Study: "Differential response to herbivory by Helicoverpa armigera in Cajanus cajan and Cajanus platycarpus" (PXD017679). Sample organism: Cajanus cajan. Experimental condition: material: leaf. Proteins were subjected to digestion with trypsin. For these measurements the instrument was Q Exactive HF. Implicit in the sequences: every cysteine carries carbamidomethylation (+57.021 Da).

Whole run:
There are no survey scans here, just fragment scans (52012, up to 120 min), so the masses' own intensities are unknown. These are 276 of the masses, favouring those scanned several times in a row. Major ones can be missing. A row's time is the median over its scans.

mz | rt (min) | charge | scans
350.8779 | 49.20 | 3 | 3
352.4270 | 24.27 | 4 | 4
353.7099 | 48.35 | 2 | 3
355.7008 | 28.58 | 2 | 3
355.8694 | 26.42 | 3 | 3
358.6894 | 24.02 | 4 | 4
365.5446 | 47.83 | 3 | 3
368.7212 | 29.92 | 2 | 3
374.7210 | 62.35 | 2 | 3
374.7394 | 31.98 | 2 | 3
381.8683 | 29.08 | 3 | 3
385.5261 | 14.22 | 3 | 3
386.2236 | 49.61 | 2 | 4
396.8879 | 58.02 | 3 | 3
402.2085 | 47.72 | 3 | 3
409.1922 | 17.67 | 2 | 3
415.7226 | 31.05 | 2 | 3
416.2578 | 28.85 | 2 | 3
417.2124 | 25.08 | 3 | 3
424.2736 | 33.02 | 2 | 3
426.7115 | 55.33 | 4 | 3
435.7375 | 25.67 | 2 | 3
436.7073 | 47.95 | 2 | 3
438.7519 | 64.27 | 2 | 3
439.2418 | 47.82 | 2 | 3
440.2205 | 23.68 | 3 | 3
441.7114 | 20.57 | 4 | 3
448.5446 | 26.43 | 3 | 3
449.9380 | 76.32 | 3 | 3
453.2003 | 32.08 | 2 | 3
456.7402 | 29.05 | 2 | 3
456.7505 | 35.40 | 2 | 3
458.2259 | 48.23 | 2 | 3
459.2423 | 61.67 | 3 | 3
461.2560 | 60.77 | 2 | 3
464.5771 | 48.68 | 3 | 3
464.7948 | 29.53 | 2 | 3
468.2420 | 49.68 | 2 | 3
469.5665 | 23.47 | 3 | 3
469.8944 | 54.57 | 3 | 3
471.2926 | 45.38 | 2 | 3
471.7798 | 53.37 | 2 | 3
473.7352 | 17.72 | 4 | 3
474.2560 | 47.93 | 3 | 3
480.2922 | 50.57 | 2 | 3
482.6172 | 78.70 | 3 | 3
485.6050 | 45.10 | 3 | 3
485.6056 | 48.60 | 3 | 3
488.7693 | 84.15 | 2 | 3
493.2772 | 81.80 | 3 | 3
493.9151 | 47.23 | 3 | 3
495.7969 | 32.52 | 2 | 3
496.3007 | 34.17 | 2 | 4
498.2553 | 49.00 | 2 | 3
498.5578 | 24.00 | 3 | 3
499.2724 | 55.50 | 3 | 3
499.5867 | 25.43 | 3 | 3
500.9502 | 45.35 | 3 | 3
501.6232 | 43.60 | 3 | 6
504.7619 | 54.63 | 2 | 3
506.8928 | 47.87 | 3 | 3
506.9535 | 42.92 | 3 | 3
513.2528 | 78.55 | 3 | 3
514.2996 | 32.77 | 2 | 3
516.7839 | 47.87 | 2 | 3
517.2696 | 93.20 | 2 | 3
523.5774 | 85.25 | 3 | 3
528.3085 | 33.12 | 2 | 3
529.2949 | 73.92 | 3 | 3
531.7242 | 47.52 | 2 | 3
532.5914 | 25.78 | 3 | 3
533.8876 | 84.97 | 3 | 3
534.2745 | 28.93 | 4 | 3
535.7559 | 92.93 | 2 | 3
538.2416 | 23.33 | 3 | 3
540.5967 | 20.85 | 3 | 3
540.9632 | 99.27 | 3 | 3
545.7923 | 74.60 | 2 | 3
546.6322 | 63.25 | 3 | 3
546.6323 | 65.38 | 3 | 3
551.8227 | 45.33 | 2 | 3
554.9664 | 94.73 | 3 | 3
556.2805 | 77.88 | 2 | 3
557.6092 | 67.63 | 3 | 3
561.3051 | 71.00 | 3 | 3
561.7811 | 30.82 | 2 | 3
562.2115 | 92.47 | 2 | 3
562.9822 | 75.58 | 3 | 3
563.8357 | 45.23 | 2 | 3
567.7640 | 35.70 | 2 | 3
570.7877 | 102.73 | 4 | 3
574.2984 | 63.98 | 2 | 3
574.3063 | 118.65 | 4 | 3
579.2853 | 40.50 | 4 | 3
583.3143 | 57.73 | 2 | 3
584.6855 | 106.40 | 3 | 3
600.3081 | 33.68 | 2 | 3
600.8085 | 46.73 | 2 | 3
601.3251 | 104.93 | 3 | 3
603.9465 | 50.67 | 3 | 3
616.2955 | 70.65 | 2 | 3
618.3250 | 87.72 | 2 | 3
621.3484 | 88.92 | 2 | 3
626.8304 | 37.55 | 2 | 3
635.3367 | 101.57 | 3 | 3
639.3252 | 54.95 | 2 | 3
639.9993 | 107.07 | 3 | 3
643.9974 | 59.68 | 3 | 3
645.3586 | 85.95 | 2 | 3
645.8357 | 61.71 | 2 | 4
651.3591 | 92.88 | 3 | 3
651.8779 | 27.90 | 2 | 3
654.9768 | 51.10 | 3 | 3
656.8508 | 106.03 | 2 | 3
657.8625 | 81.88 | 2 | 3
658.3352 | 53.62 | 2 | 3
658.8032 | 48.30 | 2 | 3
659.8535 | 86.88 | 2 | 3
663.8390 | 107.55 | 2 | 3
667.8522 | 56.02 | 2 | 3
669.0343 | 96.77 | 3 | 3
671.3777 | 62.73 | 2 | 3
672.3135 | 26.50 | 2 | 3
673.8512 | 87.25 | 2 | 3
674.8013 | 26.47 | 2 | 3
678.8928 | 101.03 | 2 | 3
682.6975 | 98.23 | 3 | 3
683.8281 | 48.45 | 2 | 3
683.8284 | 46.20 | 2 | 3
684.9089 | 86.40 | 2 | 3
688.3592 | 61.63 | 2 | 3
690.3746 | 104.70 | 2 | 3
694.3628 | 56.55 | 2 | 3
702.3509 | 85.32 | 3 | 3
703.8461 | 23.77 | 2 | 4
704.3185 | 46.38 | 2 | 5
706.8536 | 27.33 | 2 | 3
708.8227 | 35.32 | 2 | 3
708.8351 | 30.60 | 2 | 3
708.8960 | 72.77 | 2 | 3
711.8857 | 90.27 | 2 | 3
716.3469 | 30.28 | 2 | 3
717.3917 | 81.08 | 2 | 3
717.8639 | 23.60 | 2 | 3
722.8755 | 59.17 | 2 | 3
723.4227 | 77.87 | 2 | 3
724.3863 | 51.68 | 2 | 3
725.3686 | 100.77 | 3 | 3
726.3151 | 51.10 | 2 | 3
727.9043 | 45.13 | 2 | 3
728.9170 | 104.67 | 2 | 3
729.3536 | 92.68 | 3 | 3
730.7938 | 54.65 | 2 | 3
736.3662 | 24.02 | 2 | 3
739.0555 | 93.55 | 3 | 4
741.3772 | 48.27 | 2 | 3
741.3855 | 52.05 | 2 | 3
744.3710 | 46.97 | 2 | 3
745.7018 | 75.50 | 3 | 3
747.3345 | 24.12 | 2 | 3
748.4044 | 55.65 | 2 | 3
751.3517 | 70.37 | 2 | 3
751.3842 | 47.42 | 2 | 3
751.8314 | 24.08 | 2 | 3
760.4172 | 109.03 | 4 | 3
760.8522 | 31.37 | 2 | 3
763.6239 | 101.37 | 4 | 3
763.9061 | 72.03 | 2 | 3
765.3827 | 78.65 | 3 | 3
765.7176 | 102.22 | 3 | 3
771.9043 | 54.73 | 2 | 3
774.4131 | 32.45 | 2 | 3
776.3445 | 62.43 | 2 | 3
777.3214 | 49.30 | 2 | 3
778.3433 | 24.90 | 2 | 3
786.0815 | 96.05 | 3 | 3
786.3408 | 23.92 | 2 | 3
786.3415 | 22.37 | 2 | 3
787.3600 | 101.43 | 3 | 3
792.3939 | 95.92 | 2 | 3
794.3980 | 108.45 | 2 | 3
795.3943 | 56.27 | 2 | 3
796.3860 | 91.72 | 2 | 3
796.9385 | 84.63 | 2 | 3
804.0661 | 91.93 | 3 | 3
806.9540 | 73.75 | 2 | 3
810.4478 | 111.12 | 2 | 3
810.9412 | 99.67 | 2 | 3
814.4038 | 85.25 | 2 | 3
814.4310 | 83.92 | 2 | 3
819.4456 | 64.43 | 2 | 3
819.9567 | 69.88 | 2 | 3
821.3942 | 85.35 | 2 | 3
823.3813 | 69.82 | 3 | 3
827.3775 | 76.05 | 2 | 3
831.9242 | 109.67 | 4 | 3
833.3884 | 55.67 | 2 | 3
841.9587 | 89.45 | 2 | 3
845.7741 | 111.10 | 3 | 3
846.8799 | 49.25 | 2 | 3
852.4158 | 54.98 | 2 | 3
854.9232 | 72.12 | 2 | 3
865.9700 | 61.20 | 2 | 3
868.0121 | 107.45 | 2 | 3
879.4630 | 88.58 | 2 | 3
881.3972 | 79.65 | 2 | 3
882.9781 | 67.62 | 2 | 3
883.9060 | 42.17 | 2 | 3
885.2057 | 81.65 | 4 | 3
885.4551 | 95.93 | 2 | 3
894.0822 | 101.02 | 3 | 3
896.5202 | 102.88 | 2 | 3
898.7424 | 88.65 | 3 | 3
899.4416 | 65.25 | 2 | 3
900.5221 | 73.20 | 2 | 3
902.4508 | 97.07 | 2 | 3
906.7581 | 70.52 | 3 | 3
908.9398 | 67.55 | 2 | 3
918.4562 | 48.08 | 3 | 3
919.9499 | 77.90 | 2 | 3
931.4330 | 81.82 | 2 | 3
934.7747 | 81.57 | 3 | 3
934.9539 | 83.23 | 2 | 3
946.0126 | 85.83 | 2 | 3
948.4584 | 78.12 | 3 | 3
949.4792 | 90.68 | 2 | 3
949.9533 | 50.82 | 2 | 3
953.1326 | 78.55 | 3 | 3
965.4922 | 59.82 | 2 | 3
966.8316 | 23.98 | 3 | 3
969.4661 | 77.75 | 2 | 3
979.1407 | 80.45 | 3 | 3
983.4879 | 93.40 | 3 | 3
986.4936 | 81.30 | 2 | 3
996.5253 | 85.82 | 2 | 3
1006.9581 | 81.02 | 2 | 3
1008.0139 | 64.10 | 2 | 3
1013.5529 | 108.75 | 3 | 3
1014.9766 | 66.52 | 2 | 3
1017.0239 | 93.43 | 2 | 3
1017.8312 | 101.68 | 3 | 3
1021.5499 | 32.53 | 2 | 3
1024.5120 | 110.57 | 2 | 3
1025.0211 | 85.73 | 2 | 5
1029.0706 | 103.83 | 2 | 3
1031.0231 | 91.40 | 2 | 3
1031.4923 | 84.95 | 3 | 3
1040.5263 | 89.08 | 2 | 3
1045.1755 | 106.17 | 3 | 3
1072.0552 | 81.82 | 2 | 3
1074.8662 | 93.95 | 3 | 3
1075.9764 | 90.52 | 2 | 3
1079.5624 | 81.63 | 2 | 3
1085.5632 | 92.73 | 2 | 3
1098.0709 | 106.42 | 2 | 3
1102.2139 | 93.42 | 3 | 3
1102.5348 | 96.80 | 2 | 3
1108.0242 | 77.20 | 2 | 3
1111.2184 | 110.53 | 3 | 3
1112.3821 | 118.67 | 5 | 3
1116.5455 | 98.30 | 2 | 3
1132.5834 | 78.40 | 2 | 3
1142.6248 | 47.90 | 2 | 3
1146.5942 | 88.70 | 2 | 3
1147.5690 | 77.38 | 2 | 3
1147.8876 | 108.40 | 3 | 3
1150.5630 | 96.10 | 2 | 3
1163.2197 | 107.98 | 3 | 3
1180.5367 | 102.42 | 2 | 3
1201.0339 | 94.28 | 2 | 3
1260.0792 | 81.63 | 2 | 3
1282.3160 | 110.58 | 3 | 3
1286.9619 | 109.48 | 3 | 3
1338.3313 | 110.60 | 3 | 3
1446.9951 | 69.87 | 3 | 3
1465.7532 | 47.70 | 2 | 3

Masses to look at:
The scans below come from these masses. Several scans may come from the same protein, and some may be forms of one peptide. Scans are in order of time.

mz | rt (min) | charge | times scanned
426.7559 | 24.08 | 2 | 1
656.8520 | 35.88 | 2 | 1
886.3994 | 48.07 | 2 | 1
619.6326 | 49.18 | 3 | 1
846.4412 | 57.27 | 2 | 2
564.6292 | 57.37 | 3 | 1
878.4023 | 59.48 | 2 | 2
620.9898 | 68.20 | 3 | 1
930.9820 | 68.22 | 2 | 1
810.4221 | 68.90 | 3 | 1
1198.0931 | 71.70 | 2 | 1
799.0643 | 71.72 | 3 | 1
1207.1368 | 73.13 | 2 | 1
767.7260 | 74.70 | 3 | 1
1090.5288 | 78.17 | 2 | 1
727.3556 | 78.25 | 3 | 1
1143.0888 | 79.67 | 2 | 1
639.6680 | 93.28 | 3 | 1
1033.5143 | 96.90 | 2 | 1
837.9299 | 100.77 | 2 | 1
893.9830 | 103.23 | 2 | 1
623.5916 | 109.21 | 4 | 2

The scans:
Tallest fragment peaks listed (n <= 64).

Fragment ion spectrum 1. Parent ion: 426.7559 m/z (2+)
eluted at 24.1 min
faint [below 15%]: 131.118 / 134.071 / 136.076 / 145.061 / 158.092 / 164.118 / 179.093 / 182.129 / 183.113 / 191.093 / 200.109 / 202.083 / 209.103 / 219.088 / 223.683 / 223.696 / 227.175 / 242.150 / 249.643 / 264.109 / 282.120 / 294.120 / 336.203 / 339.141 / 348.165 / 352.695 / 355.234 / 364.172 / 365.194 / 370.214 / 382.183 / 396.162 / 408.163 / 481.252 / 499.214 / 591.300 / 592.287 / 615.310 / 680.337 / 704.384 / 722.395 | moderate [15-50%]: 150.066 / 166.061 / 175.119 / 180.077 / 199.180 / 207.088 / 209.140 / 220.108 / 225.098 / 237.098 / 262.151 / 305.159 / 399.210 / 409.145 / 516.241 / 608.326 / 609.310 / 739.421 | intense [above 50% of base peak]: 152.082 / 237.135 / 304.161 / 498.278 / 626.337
Candidate: ILQVHSR, probability 99%
Protein: AAA+ ATPase domain-containing protein (KK1_019418, A0A151TCM8)
Explained peaks: 158.092 is y1-NH3; 175.119 is y1; 199.180 is a2; 207.088 is int. HS-H2O; 209.140 is int. VH-CO; 225.098 is int. HS; 227.175 is b2; 237.135 is int. VH; 242.150 is int. LQ; 249.643 is y4++; 262.151 is y2; 305.159 is y5-NH3++; 355.234 is b3; 365.194 is int. QVH; 370.214 is y6++; 382.183 is y3-NH3; 399.210 is y3; 481.252 is y4-NH3; 498.278 is y4; 608.326 is y5-H2O; 609.310 is y5-NH3; 626.337 is y5; 722.395 is y6-NH3; 739.421 is y6

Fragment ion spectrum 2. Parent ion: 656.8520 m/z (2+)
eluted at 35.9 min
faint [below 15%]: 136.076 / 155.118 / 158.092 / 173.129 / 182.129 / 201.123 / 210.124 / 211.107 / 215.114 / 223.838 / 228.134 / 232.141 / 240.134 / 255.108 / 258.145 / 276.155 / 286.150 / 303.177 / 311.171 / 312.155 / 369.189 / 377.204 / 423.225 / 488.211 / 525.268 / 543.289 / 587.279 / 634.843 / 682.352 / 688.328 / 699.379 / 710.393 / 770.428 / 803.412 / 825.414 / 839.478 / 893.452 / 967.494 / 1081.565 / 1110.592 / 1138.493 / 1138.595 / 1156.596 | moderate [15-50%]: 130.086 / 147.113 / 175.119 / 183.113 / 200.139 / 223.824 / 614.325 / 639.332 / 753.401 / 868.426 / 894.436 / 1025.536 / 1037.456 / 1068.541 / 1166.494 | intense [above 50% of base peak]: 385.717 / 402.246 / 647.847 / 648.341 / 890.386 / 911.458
Candidate: QVTVDRPDVAGR, probability 99%
Protein: AAA+ ATPase domain-containing protein (KK1_019418, A0A151TCM8)
Explained peaks: 158.092 is y1-NH3; 173.129 is int. VT-CO; 175.119 is y1; 183.113 is int. VT-H2O; 200.139 is a2; 201.123 is int. VT; 210.124 is b2-H2O; 211.107 is b2-NH3; 215.114 is y2-NH3; 228.134 is b2; 232.141 is y2; 286.150 is y3-NH3; 303.177 is y3; 311.171 is b3-H2O; 312.155 is b3-NH3; 369.189 is int. DRP; 377.204 is y7-NH3++; 385.717 is y7++; 402.246 is y4; 525.268 is b5-H2O; 543.289 is y10++; 614.325 is y6; 647.847 is precursor-H2O++; 648.341 is precursor-NH3++; 682.352 is b6-NH3; 699.379 is b6; 753.401 is y7-NH3; 770.428 is y7; 868.426 is y8-NH3; 893.452 is b8-H2O; 894.436 is b8-NH3; 911.458 is b8; 967.494 is y9-NH3; 1068.541 is y10-NH3; 1081.565 is b10; 1110.592 is a11; 1138.595 is b11

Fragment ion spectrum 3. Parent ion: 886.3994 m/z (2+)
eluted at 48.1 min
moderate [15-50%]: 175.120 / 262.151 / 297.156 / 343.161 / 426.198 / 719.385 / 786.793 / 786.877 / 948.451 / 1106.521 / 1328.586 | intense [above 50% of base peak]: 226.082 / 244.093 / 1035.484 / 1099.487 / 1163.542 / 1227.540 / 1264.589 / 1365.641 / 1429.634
Candidate: ENVTTGASNDFM(+15.99)QVSR, probability 90%
Protein: AAA+ ATPase domain-containing protein (KK1_019418, A0A151TCM8)
Explained peaks: 175.120 is y1; 226.082 is b2-H2O; 244.093 is b2; 262.151 is y2; 343.161 is b3; 426.198 is b4-H2O; 719.385 is y6-CH4SO; 948.451 is y8-CH4SO; 1035.484 is y9-CH4SO; 1099.487 is y9; 1106.521 is y10-CH4SO; 1163.542 is y11-CH4SO; 1227.540 is y11; 1264.589 is y12-CH4SO; 1328.586 is y12; 1365.641 is y13-CH4SO; 1429.634 is y13

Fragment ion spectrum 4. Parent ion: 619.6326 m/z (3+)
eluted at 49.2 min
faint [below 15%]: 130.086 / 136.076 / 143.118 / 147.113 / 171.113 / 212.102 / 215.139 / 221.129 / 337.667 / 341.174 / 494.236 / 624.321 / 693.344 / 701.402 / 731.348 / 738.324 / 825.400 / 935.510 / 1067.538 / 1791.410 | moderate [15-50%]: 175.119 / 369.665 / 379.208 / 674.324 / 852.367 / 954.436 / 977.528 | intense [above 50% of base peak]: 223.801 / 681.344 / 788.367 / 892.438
Candidate: RAQGGPGGPGGLGGPM(+15.99)DFGR, probability 90%
Protein: AAA+ ATPase domain-containing protein (KK1_019418, A0A151TCM8)
Explained peaks: 143.118 is int. GL-CO; 171.113 is int. GL; 175.119 is y1; 212.102 is int. GGP; 337.667 is y6-CH4SO++; 341.174 is b8++; 369.665 is y6++; 379.208 is y3; 494.236 is y4; 624.321 is b7; 674.324 is y6-CH4SO; 681.344 is b8; 731.348 is y7-CH4SO; 738.324 is y6; 788.367 is y8-CH4SO; 852.367 is y8; 892.438 is b11

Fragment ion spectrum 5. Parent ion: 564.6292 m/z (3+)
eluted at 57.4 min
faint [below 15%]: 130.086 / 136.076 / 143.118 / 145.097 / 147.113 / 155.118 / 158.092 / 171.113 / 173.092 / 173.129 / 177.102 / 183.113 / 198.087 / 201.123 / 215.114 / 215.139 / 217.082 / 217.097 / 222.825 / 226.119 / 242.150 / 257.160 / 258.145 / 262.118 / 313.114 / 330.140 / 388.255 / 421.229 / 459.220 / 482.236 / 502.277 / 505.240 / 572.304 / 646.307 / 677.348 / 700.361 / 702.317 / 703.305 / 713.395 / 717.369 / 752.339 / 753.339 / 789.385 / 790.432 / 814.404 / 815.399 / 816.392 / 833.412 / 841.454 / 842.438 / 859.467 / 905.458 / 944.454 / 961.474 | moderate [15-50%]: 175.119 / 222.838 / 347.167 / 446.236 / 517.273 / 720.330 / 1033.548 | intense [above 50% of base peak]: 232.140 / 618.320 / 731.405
Candidate: FNKDGSALQLTAVDGR, probability 99%
Protein: AAA+ ATPase domain-containing protein (KK1_019418, A0A151TCM8)
Explained peaks: 143.118 is int. AV-CO; 145.097 is int. TA-CO; 158.092 is y1-NH3; 171.113 is int. AV; 173.092 is int. TA; 175.119 is y1; 215.114 is y2-NH3; 215.139 is int. LT; 232.140 is y2; 242.150 is int. LQ; 262.118 is b2; 330.140 is y3-NH3; 347.167 is y3; 421.229 is y8-H2O++; 446.236 is y4; 505.240 is b4; 517.273 is y5; 618.320 is y6; 702.317 is b7-H2O; 703.305 is b7-NH3; 713.395 is y7-H2O; 720.330 is b7; 731.405 is y7; 815.399 is b8-H2O; 816.392 is b8-NH3; 833.412 is b8; 841.454 is y8-H2O; 842.438 is y8-NH3; 859.467 is y8; 944.454 is b9-NH3; 961.474 is b9

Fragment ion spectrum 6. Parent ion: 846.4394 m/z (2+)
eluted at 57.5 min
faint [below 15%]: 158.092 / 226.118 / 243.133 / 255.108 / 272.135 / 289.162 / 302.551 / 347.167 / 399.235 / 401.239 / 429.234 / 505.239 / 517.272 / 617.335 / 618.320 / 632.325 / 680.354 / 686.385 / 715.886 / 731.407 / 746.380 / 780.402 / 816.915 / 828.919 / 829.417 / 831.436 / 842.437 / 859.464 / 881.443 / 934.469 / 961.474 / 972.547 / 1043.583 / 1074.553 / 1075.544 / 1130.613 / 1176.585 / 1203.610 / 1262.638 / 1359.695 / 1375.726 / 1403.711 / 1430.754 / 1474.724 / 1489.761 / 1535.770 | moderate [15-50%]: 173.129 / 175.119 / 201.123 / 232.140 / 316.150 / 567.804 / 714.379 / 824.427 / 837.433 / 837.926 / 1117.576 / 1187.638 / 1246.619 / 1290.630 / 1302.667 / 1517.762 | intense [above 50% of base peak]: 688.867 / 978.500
Same neutral mass as scan 5, at another charge and at about the same time. Recurring here: that scan's b9, y1, y2, y3, y5, y6, y7 and y8.
Candidate: FNKDGSALQLTAVDGR, probability 99%
Protein: AAA+ ATPase domain-containing protein (KK1_019418, A0A151TCM8)
Explained peaks: 158.092 is y1-NH3; 175.119 is y1; 232.140 is y2; 347.167 is y3; 505.239 is b4; 517.272 is y5; 618.320 is y6; 714.379 is y7-NH3; 715.886 is y14++; 731.407 is y7; 837.433 is precursor-H2O++; 837.926 is precursor-NH3++; 842.437 is y8-NH3; 859.464 is y8; 961.474 is b9; 972.547 is y9; 1043.583 is y10; 1074.553 is b10; 1130.613 is y11; 1187.638 is y12; 1302.667 is y13; 1430.754 is y14; 1489.761 is a15; 1517.762 is b15
Another precursor seems to contribute: SLDIERPTYTNLNR, 2+, precursor 846.44. Ions: 201.123 is b2; 289.162 is y2; 316.150 is b3; 429.234 is b4; 617.335 is y5; 780.402 is y6; 881.443 is y7; 978.500 is y8; 1075.544 is b9; 1176.585 is b10; 1290.630 is b11; 1403.711 is b12

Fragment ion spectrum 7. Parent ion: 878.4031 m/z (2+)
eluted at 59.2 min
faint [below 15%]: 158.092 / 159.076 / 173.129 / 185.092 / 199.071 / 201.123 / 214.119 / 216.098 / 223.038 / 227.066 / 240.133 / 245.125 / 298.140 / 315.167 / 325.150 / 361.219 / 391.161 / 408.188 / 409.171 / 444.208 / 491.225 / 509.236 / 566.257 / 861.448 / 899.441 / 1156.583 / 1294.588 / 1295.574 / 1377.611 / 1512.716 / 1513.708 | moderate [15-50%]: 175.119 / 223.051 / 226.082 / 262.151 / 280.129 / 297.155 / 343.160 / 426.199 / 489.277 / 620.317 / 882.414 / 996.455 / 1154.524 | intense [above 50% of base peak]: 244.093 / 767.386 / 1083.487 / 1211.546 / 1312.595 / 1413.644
Against scan 3, this peptide measures about 15.99 Da lighter. Shared peaks include scan 3's b2, b3, y1 and y2. Shifted by that mass: scan 3's y9 to 1083.487, y11 to 1211.546, y12 to 1312.595, y13 to 1413.644.
Candidate: ENVTTGASNDFMQVSR, probability 99%
Protein: AAA+ ATPase domain-containing protein (KK1_019418, A0A151TCM8)
Explained peaks: 158.092 is y1-NH3; 159.076 is int. TG; 173.129 is int. VT-CO; 175.119 is y1; 201.123 is int. VT; 214.119 is int. NV; 216.098 is a2; 226.082 is b2-H2O; 227.066 is b2-NH3; 244.093 is b2; 245.125 is y2-NH3; 262.151 is y2; 315.167 is a3; 325.150 is b3-H2O; 343.160 is b3; 361.219 is y3; 426.199 is b4-H2O; 444.208 is b4; 489.277 is y4; 620.317 is y5; 767.386 is y6; 882.414 is y7; 996.455 is y8; 1083.487 is y9; 1154.524 is y10; 1211.546 is y11; 1294.588 is y12-H2O; 1295.574 is y12-NH3; 1312.595 is y12; 1413.644 is y13; 1512.716 is y14; 1513.708 is y14 M+1

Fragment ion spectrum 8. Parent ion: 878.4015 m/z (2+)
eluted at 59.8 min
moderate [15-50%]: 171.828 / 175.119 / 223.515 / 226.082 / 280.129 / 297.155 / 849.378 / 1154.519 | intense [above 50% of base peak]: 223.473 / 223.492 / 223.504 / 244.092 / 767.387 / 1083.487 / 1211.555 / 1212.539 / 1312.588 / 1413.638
Same precursor as scan 7. Recurring here: that scan's b2, y1, y6, y9, y10, y11, y12 and y13.
Candidate: ENVTTGASNDFMQVSR, probability 99%
Protein: AAA+ ATPase domain-containing protein (KK1_019418, A0A151TCM8)
Explained peaks: 175.119 is y1; 226.082 is b2-H2O; 244.092 is b2; 767.387 is y6; 1083.487 is y9; 1154.519 is y10; 1211.555 is y11; 1312.588 is y12; 1413.638 is y13

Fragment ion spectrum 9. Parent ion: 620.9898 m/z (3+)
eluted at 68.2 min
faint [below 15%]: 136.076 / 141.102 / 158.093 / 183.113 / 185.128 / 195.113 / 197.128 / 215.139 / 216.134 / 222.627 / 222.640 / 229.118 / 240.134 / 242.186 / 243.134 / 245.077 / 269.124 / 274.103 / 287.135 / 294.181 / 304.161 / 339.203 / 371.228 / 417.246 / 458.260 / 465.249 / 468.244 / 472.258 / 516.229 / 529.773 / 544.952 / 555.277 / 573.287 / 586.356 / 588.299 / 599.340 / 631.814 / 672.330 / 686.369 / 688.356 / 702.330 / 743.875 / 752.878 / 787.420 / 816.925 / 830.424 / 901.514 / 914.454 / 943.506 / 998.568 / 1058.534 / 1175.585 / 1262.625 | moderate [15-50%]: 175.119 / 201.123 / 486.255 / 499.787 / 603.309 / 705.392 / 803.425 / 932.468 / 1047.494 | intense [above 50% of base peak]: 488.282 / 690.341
Candidate: DLKEISKDEISDALER, probability 99%
Protein: AAA+ ATPase domain-containing protein (KK1_019418, A0A151TCM8)
Explained peaks: 158.093 is y1-NH3; 175.119 is y1; 185.128 is int. AL; 201.123 is a2; 215.139 is int. EI-CO; 216.134 is int. SK; 229.118 is b2; 242.186 is int. LK; 243.134 is int. EI; 245.077 is int. DE; 274.103 is int. SDA; 287.135 is y2-NH3; 304.161 is y2; 339.203 is b3-H2O; 371.228 is int. LKE; 417.246 is y3; 458.260 is a4; 465.249 is b8++; 468.244 is b4-H2O; 486.255 is b4; 488.282 is y4; 529.773 is b9++; 544.952 is y14+++; 588.299 is y10++; 599.340 is b5; 603.309 is y5; 631.814 is y11++; 672.330 is y6-H2O; 686.369 is b6; 688.356 is y12++; 690.341 is y6; 743.875 is y13-H2O++; 752.878 is y13++; 803.425 is y7; 816.925 is y14++; 914.454 is y8-H2O; 932.468 is y8; 1047.494 is y9; 1058.534 is b9; 1175.585 is y10; 1262.625 is y11

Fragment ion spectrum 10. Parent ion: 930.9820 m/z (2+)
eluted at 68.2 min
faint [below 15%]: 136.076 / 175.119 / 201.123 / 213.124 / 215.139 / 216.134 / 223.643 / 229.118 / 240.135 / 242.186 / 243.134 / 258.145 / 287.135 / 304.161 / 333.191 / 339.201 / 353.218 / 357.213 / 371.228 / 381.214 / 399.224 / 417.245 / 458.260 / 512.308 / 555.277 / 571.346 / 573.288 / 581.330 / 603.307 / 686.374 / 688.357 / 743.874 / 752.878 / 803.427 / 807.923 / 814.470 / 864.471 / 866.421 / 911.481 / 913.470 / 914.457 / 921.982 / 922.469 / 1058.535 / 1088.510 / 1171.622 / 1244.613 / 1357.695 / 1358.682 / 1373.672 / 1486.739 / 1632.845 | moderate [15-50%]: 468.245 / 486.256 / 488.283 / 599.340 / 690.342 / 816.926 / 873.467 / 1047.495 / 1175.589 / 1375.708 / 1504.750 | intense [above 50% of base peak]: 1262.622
The same neutral mass as scan 9, at another charge and at about the same time. Recurring here: scan 9's y6, y7, y9, y10, y11, y12++, y13++ and y14++.
Candidate: DLKEISKDEISDALER, probability 99%
Protein: AAA+ ATPase domain-containing protein (KK1_019418, A0A151TCM8)
Explained peaks: 175.119 is y1; 201.123 is a2; 215.139 is int. EI-CO; 216.134 is int. SK; 229.118 is b2; 240.135 is int. KE-H2O; 242.186 is int. LK; 243.134 is int. EI; 258.145 is int. KE; 287.135 is y2-NH3; 304.161 is y2; 339.201 is b3-H2O; 353.218 is int. LKE-H2O; 357.213 is b3; 371.228 is int. LKE; 417.245 is y3; 458.260 is a4; 468.245 is b4-H2O; 486.256 is b4; 488.283 is y4; 571.346 is a5; 581.330 is b5-H2O; 599.340 is b5; 603.307 is y5; 686.374 is b6; 688.357 is y12++; 690.342 is y6; 743.874 is y13-H2O++; 752.878 is y13++; 803.427 is y7; 807.923 is y14-H2O++; 814.470 is b7; 816.926 is y14++; 873.467 is y15++; 911.481 is b8-H2O; 914.457 is y8-H2O; 921.982 is precursor-H2O++; 922.469 is precursor-NH3++; 1047.495 is y9; 1058.535 is b9; 1171.622 is b10; 1175.589 is y10; 1244.613 is y11-H2O; 1262.622 is y11; 1357.695 is y12-H2O; 1358.682 is y12-NH3; 1373.672 is b12; 1375.708 is y12; 1486.739 is y13-H2O; 1504.750 is y13; 1632.845 is y14

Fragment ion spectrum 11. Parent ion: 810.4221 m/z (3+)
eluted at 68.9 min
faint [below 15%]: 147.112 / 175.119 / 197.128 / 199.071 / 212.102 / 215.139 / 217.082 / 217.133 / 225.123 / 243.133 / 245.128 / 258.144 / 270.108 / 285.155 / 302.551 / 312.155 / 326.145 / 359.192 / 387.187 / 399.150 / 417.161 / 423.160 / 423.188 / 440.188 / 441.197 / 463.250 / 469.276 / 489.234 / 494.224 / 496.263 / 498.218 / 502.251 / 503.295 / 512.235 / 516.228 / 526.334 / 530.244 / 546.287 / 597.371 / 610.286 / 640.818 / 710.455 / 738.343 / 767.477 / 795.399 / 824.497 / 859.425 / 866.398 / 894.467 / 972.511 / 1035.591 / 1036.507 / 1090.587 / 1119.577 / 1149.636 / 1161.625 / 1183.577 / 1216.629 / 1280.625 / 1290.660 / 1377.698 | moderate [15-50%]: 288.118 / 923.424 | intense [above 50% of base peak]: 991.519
Candidate: KIGQVAIGGPGGNPFLGQQM(+15.99)STQK, probability 99%
Protein: AAA+ ATPase domain-containing protein (KK1_019418, A0A151TCM8)
Explained peaks: 147.112 is y1; 212.102 is int. GGP; 258.144 is y2-NH3; 285.155 is int. GQV; 326.145 is int. PGGN; 359.192 is y3-NH3; 463.250 is y4; 526.334 is b5; 546.287 is y5-CH4SO; 597.371 is b6; 610.286 is y5; 640.818 is y11++; 710.455 is b7; 738.343 is y6; 767.477 is b8; 824.497 is b9; 859.425 is y8-CH4SO; 866.398 is y7; 923.424 is y8; 972.511 is y9-CH4SO; 1035.591 is b12; 1036.507 is y9; 1119.577 is y10-CH4SO; 1149.636 is b13; 1183.577 is y10; 1216.629 is y11-CH4SO; 1280.625 is y11

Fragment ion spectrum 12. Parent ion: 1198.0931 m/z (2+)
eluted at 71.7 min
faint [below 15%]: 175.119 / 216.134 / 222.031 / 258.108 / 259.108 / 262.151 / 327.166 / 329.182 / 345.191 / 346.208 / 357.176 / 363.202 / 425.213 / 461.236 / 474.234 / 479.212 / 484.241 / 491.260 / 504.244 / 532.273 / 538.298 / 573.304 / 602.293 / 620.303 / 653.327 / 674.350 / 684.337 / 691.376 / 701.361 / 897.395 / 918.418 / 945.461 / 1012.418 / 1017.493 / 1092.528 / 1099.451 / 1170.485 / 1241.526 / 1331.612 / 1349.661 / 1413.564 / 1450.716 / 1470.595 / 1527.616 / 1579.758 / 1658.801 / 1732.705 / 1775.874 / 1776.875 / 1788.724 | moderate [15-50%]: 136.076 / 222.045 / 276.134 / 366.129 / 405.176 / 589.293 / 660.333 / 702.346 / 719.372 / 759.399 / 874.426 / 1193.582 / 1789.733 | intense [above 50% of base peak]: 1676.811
Candidate: none found

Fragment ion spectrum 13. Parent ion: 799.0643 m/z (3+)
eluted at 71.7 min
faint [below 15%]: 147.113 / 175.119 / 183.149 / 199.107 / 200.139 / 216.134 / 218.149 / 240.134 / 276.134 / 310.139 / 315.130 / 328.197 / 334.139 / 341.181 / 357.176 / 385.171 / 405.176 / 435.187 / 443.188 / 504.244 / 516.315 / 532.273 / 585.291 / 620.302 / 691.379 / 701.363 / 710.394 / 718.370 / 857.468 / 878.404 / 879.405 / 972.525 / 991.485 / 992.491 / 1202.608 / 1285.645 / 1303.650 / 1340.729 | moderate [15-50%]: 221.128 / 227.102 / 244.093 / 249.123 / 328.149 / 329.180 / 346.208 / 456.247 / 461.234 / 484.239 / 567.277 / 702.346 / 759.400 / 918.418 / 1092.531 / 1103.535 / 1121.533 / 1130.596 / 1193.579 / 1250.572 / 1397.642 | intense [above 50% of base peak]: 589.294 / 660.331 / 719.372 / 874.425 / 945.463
Candidate: not identified

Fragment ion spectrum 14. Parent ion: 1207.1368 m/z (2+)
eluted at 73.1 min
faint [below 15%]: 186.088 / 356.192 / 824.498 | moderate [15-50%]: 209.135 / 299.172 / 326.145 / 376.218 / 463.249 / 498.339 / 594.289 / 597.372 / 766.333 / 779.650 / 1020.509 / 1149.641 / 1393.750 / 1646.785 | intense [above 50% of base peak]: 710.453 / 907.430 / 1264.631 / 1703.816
Compared with scan 11, this peptide measures about 15.99 Da lighter. Shared peaks include that scan's b6, b7, b9, b13 and y4. Shifted by that mass: scan 11's y5 to 594.289, y8 to 907.430, y9 to 1020.509, y11 to 1264.631.
Candidate: KIGQVAIGGPGGNPFLGQQMSTQK, probability 90%
Protein: AAA+ ATPase domain-containing protein (KK1_019418, A0A151TCM8)
Explained peaks: 186.088 is int. GQ; 299.172 is int. IGQ; 326.145 is int. PGGN; 356.192 is int. GQVA; 376.218 is y3; 463.249 is y4; 594.289 is y5; 597.372 is b6; 710.453 is b7; 824.498 is b9; 907.430 is y8; 1020.509 is y9; 1149.641 is b13; 1264.631 is y11; 1393.750 is b15; 1646.785 is y16; 1703.816 is y17

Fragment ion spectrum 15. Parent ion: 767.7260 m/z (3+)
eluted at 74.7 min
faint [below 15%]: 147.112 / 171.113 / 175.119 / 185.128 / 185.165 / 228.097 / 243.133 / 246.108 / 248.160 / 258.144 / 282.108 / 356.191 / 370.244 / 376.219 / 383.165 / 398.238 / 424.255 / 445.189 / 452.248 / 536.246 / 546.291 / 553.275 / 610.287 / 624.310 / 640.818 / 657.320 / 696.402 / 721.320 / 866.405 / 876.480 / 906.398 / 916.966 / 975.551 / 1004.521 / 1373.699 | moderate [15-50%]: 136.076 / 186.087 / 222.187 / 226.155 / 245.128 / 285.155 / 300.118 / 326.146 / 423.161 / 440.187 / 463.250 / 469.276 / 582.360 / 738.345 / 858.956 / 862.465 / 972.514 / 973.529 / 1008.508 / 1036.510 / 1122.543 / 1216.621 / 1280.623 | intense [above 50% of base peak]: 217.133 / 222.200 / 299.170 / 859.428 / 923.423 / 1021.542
Against scan 11, this peptide measures about 128.09 Da lighter. The peaks in common include that scan's y4, y5, y6, y7, y8, y9, y11 and y11++. Moved by the same mass: scan 11's b5 to 398.238 (b4 here), b6 to 469.276 (b5 here), b7 to 582.360 (b6 here), b9 to 696.402 (b8 here), b13 to 1021.542 (b12 here).
Candidate: IGQVAIGGPGGNPFLGQQM(+15.99)STQK, probability 99%
Protein: AAA+ ATPase domain-containing protein (KK1_019418, A0A151TCM8)
Explained peaks: 147.112 is y1; 171.113 is b2; 258.144 is y2-NH3; 285.155 is int. GQV; 299.170 is b3; 326.146 is int. PGGN; 356.191 is int. GQVA; 370.244 is a4; 376.219 is y3; 398.238 is b4; 452.248 is b5-NH3; 463.250 is y4; 469.276 is b5; 546.291 is y5-CH4SO; 582.360 is b6; 610.287 is y5; 640.818 is y11++; 696.402 is b8; 721.320 is y6-NH3; 738.345 is y6; 859.428 is y8-CH4SO; 866.405 is y7; 906.398 is y8-NH3; 923.423 is y8; 972.514 is y9-CH4SO; 1004.521 is b12-NH3; 1021.542 is b12; 1036.510 is y9; 1280.623 is y11

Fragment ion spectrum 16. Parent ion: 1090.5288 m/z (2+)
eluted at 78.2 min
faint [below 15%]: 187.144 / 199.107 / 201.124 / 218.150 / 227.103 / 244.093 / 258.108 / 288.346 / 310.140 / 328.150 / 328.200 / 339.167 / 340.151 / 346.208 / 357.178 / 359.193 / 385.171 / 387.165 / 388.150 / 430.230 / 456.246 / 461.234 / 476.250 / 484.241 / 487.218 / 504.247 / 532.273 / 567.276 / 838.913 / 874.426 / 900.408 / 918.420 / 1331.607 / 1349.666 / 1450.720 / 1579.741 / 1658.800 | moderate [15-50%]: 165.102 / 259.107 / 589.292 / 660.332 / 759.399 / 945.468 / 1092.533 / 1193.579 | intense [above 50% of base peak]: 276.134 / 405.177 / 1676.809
Candidate: unassigned

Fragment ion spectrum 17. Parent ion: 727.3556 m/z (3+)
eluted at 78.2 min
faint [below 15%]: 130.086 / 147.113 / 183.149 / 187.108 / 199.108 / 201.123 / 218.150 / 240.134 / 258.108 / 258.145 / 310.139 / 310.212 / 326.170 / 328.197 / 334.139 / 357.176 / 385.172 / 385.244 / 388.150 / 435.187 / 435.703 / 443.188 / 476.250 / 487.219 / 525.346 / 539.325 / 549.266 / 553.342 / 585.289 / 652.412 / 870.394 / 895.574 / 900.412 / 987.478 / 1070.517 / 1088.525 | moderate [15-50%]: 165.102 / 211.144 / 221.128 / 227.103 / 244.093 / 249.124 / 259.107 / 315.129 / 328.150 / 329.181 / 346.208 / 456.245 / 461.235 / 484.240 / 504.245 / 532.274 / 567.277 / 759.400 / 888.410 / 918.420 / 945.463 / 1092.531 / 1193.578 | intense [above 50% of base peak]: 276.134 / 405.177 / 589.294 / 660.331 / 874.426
Candidate: none found

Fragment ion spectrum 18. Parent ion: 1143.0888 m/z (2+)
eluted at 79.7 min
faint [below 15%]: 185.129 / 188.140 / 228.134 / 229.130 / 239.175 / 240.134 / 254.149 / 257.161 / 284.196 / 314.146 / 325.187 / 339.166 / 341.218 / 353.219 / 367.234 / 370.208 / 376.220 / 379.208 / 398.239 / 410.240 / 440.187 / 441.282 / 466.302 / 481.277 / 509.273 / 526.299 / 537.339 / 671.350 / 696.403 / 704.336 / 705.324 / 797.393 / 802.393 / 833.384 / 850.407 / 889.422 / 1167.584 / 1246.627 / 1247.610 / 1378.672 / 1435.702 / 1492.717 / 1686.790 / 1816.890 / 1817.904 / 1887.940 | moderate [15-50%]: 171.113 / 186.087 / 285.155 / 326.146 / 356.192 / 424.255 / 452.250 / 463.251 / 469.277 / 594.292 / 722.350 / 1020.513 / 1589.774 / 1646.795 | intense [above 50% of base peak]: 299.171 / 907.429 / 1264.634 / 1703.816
Compared with scan 15, this peptide measures about 15.99 Da lighter. Shared peaks include scan 15's b2, b3, b4, b5, b8, y3 and y4. Shifted by that mass: that scan's y5 to 594.292, y6 to 722.350, y7 to 850.407, y8 to 907.429, y9 to 1020.513.
Candidate: IGQVAIGGPGGNPFLGQQMSTQK, probability 99%
Protein: AAA+ ATPase domain-containing protein (KK1_019418, A0A151TCM8)
Explained peaks: 171.113 is b2; 185.129 is int. AI; 186.087 is int. GQ; 228.134 is int. QV; 257.161 is y2-H2O; 284.196 is int. VAI; 285.155 is int. GQV; 299.171 is b3; 314.146 is int. GQQ; 325.187 is int. IGGP; 326.146 is int. PGGN; 341.218 is int. VAIG; 356.192 is int. GQVA; 376.220 is y3; 398.239 is b4; 441.282 is a5; 452.250 is b5-NH3; 463.251 is y4; 469.277 is b5; 594.292 is y5; 671.350 is int. PFLGQQ; 696.403 is b8; 704.336 is y6-H2O; 705.324 is y6-NH3; 722.350 is y6; 833.384 is y7-NH3; 850.407 is y7; 889.422 is y8-H2O; 907.429 is y8; 1020.513 is y9; 1167.584 is y10; 1246.627 is y11-H2O; 1247.610 is y11-NH3; 1264.634 is y11; 1378.672 is y12; 1435.702 is y13; 1492.717 is y14; 1589.774 is y15; 1646.795 is y16; 1686.790 is y17-NH3; 1703.816 is y17; 1816.890 is y18; 1817.904 is y18 M+1; 1887.940 is y19

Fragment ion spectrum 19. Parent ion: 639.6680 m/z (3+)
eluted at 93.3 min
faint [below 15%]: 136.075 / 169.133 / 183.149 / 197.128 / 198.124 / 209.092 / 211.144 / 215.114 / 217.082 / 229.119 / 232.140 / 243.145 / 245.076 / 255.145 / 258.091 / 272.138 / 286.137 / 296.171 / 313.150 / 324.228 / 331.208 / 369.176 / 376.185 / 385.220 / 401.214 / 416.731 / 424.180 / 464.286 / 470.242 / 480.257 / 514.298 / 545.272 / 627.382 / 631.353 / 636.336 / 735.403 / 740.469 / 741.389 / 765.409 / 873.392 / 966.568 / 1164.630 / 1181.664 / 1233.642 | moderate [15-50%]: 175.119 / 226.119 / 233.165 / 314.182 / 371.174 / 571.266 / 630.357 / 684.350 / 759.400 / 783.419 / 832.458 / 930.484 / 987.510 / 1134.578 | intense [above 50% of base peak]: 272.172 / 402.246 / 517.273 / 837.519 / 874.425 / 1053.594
Candidate: NKAPCIVFIDEIDAVGR, probability 99%
Protein: AAA+ ATPase domain-containing protein (KK1_019418, A0A151TCM8)
Explained peaks: 175.119 is y1; 215.114 is y2-NH3; 217.082 is int. DE-CO; 226.119 is b2-NH3; 229.119 is int. ID; 232.140 is y2; 243.145 is b2; 245.076 is int. DE; 258.091 is int. PC; 286.137 is b5++; 296.171 is b3-H2O; 314.182 is b3; 331.208 is y3; 371.174 is int. PCI; 376.185 is int. FID; 385.220 is y4-NH3; 402.246 is y4; 470.242 is int. PCIV; 517.273 is y5; 571.266 is b5; 630.357 is y6; 684.350 is b6; 741.389 is y7-H2O; 759.400 is y7; 765.409 is b7-H2O; 783.419 is b7; 874.425 is y8; 930.484 is b8; 987.510 is y9; 1134.578 is y10; 1233.642 is y11

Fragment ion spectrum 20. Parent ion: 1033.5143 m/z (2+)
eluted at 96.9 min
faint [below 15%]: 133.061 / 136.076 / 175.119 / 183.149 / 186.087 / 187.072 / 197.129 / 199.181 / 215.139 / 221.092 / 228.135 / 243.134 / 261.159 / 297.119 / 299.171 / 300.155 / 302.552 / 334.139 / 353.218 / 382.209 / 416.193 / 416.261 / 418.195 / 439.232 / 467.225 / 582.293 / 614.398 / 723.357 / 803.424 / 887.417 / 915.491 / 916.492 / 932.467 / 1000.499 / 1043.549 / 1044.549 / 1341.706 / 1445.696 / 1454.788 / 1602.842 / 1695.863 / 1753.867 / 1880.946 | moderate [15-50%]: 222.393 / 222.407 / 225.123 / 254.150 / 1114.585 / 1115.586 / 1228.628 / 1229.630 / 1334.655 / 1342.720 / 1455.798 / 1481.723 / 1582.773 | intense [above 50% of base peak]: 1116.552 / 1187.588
Candidate: GQAGGLTFFAPSEERLESGL, probability 90%
Protein: AAA+ ATPase domain-containing protein (KK1_019418, A0A151TCM8)
Explained peaks: 186.087 is b2; 197.129 is int. LT-H2O; 215.139 is int. LT; 225.123 is int. LE-H2O; 228.135 is int. GGL; 243.134 is int. LE; 297.119 is b4-NH3; 299.171 is int. AGGL; 467.225 is b6-NH3; 803.424 is y7; 887.417 is b17-NH3++; 932.467 is y8; 1116.552 is y10; 1187.588 is y11; 1334.655 is y12; 1481.723 is y13; 1582.773 is y14; 1695.863 is y15; 1880.946 is y18

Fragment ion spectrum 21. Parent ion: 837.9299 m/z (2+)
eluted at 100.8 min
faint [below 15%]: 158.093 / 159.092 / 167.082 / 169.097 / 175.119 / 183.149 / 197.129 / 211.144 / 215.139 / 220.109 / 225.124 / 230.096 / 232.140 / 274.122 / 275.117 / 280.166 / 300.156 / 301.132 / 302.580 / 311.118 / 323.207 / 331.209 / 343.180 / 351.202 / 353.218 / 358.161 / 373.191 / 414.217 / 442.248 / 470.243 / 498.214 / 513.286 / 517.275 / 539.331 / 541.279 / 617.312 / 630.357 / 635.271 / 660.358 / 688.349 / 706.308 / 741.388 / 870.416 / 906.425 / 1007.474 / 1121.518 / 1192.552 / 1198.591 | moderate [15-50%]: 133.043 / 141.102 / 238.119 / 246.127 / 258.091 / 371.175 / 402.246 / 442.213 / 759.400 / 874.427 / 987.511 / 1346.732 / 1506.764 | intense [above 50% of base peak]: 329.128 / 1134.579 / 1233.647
Against scan 19, the neutral mass is about 242.14 Da lighter. The peaks in common include that scan's y4, y5, y6, y7, y8, y9, y10 and y11. Moved by the same mass: scan 19's b5 to 329.128 (b3 here), b6 to 442.213 (b4 here), b7 to 541.279 (b5 here), b8 to 688.349 (b6 here).
Candidate: APCIVFIDEIDAVGR, probability 99%
Protein: AAA+ ATPase domain-containing protein (KK1_019418, A0A151TCM8)
Explained peaks: 133.043 is immonium C(cam); 141.102 is a2; 158.093 is y1-NH3; 169.097 is b2; 175.119 is y1; 230.096 is int. PC-CO; 232.140 is y2; 246.127 is int. CI-CO; 258.091 is int. PC; 274.122 is int. CI; 300.156 is int. IDA; 301.132 is a3; 311.118 is b3-H2O; 329.128 is b3; 331.209 is y3; 358.161 is int. IDE; 371.175 is int. PCI; 373.191 is int. CIV; 402.246 is y4; 414.217 is a4; 442.213 is b4; 470.243 is int. PCIV; 513.286 is a5; 517.275 is y5; 541.279 is b5; 617.312 is int. PCIVF; 630.357 is y6; 660.358 is a6; 688.349 is b6; 741.388 is y7-H2O; 759.400 is y7; 874.427 is y8; 987.511 is y9; 1134.579 is y10; 1233.647 is y11; 1346.732 is y12; 1506.764 is y13

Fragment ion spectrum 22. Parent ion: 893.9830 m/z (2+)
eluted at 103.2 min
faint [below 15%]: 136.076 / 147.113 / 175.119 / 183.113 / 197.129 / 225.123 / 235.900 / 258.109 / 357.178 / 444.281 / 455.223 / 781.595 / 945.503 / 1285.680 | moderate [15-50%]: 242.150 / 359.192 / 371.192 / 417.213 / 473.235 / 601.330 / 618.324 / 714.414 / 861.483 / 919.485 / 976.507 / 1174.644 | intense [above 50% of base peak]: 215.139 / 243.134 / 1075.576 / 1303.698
Candidate: LELQEVVDFLKNPDK, probability 98%
Protein: AAA+ ATPase domain-containing protein (KK1_019418, A0A151TCM8)
Explained peaks: 147.113 is y1; 215.139 is a2; 225.123 is b2-H2O; 242.150 is int. LQ; 243.134 is b2; 258.109 is int. QE; 357.178 is int. QEV; 359.192 is y3; 371.192 is int. ELQ; 455.223 is y4-H2O; 473.235 is y4; 601.330 is y5; 714.414 is y6; 861.483 is y7; 976.507 is y8; 1075.576 is y9; 1174.644 is y10; 1285.680 is y11-H2O; 1303.698 is y11

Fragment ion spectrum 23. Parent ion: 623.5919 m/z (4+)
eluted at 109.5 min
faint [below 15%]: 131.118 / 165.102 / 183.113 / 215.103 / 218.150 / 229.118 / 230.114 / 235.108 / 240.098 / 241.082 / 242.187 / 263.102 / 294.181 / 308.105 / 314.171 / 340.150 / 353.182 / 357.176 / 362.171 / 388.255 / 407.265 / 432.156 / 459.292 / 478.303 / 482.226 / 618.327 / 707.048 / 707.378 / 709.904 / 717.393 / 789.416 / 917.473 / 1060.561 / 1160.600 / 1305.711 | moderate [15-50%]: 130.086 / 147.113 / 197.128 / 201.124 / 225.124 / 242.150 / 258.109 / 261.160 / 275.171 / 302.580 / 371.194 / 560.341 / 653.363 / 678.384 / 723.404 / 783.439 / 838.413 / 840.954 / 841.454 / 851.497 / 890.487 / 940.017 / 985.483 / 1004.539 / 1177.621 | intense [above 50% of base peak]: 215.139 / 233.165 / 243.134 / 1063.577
Compared with scan 22, the neutral mass is about 704.39 Da heavier. Shared peaks include scan 22's b2 and y1. Shifted by that mass: that scan's y3 to 1063.577 (y10 here), y4 to 1177.621 (y11 here), y5 to 1305.711 (y12 here).
Candidate: LELQEVVDFLKNPDKYTALGAK, probability 98%
Protein: AAA+ ATPase domain-containing protein (KK1_019418, A0A151TCM8)
Explained peaks: 130.086 is y1-NH3; 147.113 is y1; 201.124 is y2-NH3; 215.103 is int. VD; 215.139 is a2; 218.150 is y2; 225.124 is b2-H2O; 229.118 is int. EV; 230.114 is int. QE-CO; 233.165 is int. FL-CO; 235.108 is int. DF-CO; 240.098 is int. QE-H2O; 242.150 is int. LQ; 242.187 is int. LK; 243.134 is b2; 258.109 is int. QE; 261.160 is int. FL; 263.102 is int. DF; 275.171 is y3; 314.171 is int. VVD; 353.182 is int. ELQ-H2O; 357.176 is int. QEV; 362.171 is int. VDF; 371.194 is int. ELQ; 388.255 is y4; 459.292 is y5; 560.341 is y6; 653.363 is y12++; 709.904 is y13++; 723.404 is y7; 783.439 is y14++; 840.954 is y15++; 841.454 is y15++ M+1; 851.497 is y8; 890.487 is y16++; 940.017 is y17++; 1004.539 is y18++; 1063.577 is y10; 1160.600 is y11-NH3; 1177.621 is y11; 1305.711 is y12

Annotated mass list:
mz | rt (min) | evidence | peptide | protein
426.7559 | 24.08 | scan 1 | ILQVHSR | AAA+ ATPase domain-containing protein (A0A151TCM8)
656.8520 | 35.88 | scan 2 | QVTVDRPDVAGR | AAA+ ATPase domain-containing protein (A0A151TCM8)
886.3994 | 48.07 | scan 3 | ENVTTGASNDFM(+15.99)QVSR | AAA+ ATPase domain-containing protein (A0A151TCM8)
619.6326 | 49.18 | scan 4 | RAQGGPGGPGGLGGPM(+15.99)DFGR | AAA+ ATPase domain-containing protein (A0A151TCM8)
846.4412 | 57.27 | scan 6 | FNKDGSALQLTAVDGR | AAA+ ATPase domain-containing protein (A0A151TCM8)
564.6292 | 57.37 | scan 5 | FNKDGSALQLTAVDGR | AAA+ ATPase domain-containing protein (A0A151TCM8)
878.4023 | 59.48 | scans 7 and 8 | ENVTTGASNDFMQVSR | AAA+ ATPase domain-containing protein (A0A151TCM8)
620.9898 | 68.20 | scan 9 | DLKEISKDEISDALER | AAA+ ATPase domain-containing protein (A0A151TCM8)
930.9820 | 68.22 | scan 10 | DLKEISKDEISDALER | AAA+ ATPase domain-containing protein (A0A151TCM8)
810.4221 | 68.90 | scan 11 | KIGQVAIGGPGGNPFLGQQM(+15.99)STQK | AAA+ ATPase domain-containing protein (A0A151TCM8)
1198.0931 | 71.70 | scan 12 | not assigned | -
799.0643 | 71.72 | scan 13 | not assigned | -
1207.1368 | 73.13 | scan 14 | KIGQVAIGGPGGNPFLGQQMSTQK | AAA+ ATPase domain-containing protein (A0A151TCM8)
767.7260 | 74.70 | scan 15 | IGQVAIGGPGGNPFLGQQM(+15.99)STQK | AAA+ ATPase domain-containing protein (A0A151TCM8)
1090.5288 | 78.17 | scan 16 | not assigned | -
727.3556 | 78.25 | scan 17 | not assigned | -
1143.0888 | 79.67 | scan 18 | IGQVAIGGPGGNPFLGQQMSTQK | AAA+ ATPase domain-containing protein (A0A151TCM8)
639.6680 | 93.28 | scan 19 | NKAPCIVFIDEIDAVGR | AAA+ ATPase domain-containing protein (A0A151TCM8)
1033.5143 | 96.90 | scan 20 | GQAGGLTFFAPSEERLESGL | AAA+ ATPase domain-containing protein (A0A151TCM8)
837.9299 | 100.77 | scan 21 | APCIVFIDEIDAVGR | AAA+ ATPase domain-containing protein (A0A151TCM8)
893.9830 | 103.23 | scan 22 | LELQEVVDFLKNPDK | AAA+ ATPase domain-containing protein (A0A151TCM8)
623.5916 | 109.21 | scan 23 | LELQEVVDFLKNPDKYTALGAK | AAA+ ATPase domain-containing protein (A0A151TCM8)

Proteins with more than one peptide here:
- Scans 1, 2, 3, 4, 5, 6, 7, 8, 9, 10, 11, 14, 15, 18, 19, 20, 21, 22 and 23: 13 peptides of AAA+ ATPase domain-containing protein (KK1_019418, A0A151TCM8). These scans cover residues 150-165, 222-241, 267-288, 347-363, 421-432, 435-441, 481-496, 545-564, 591-606 and 620-643 of its 711 residues.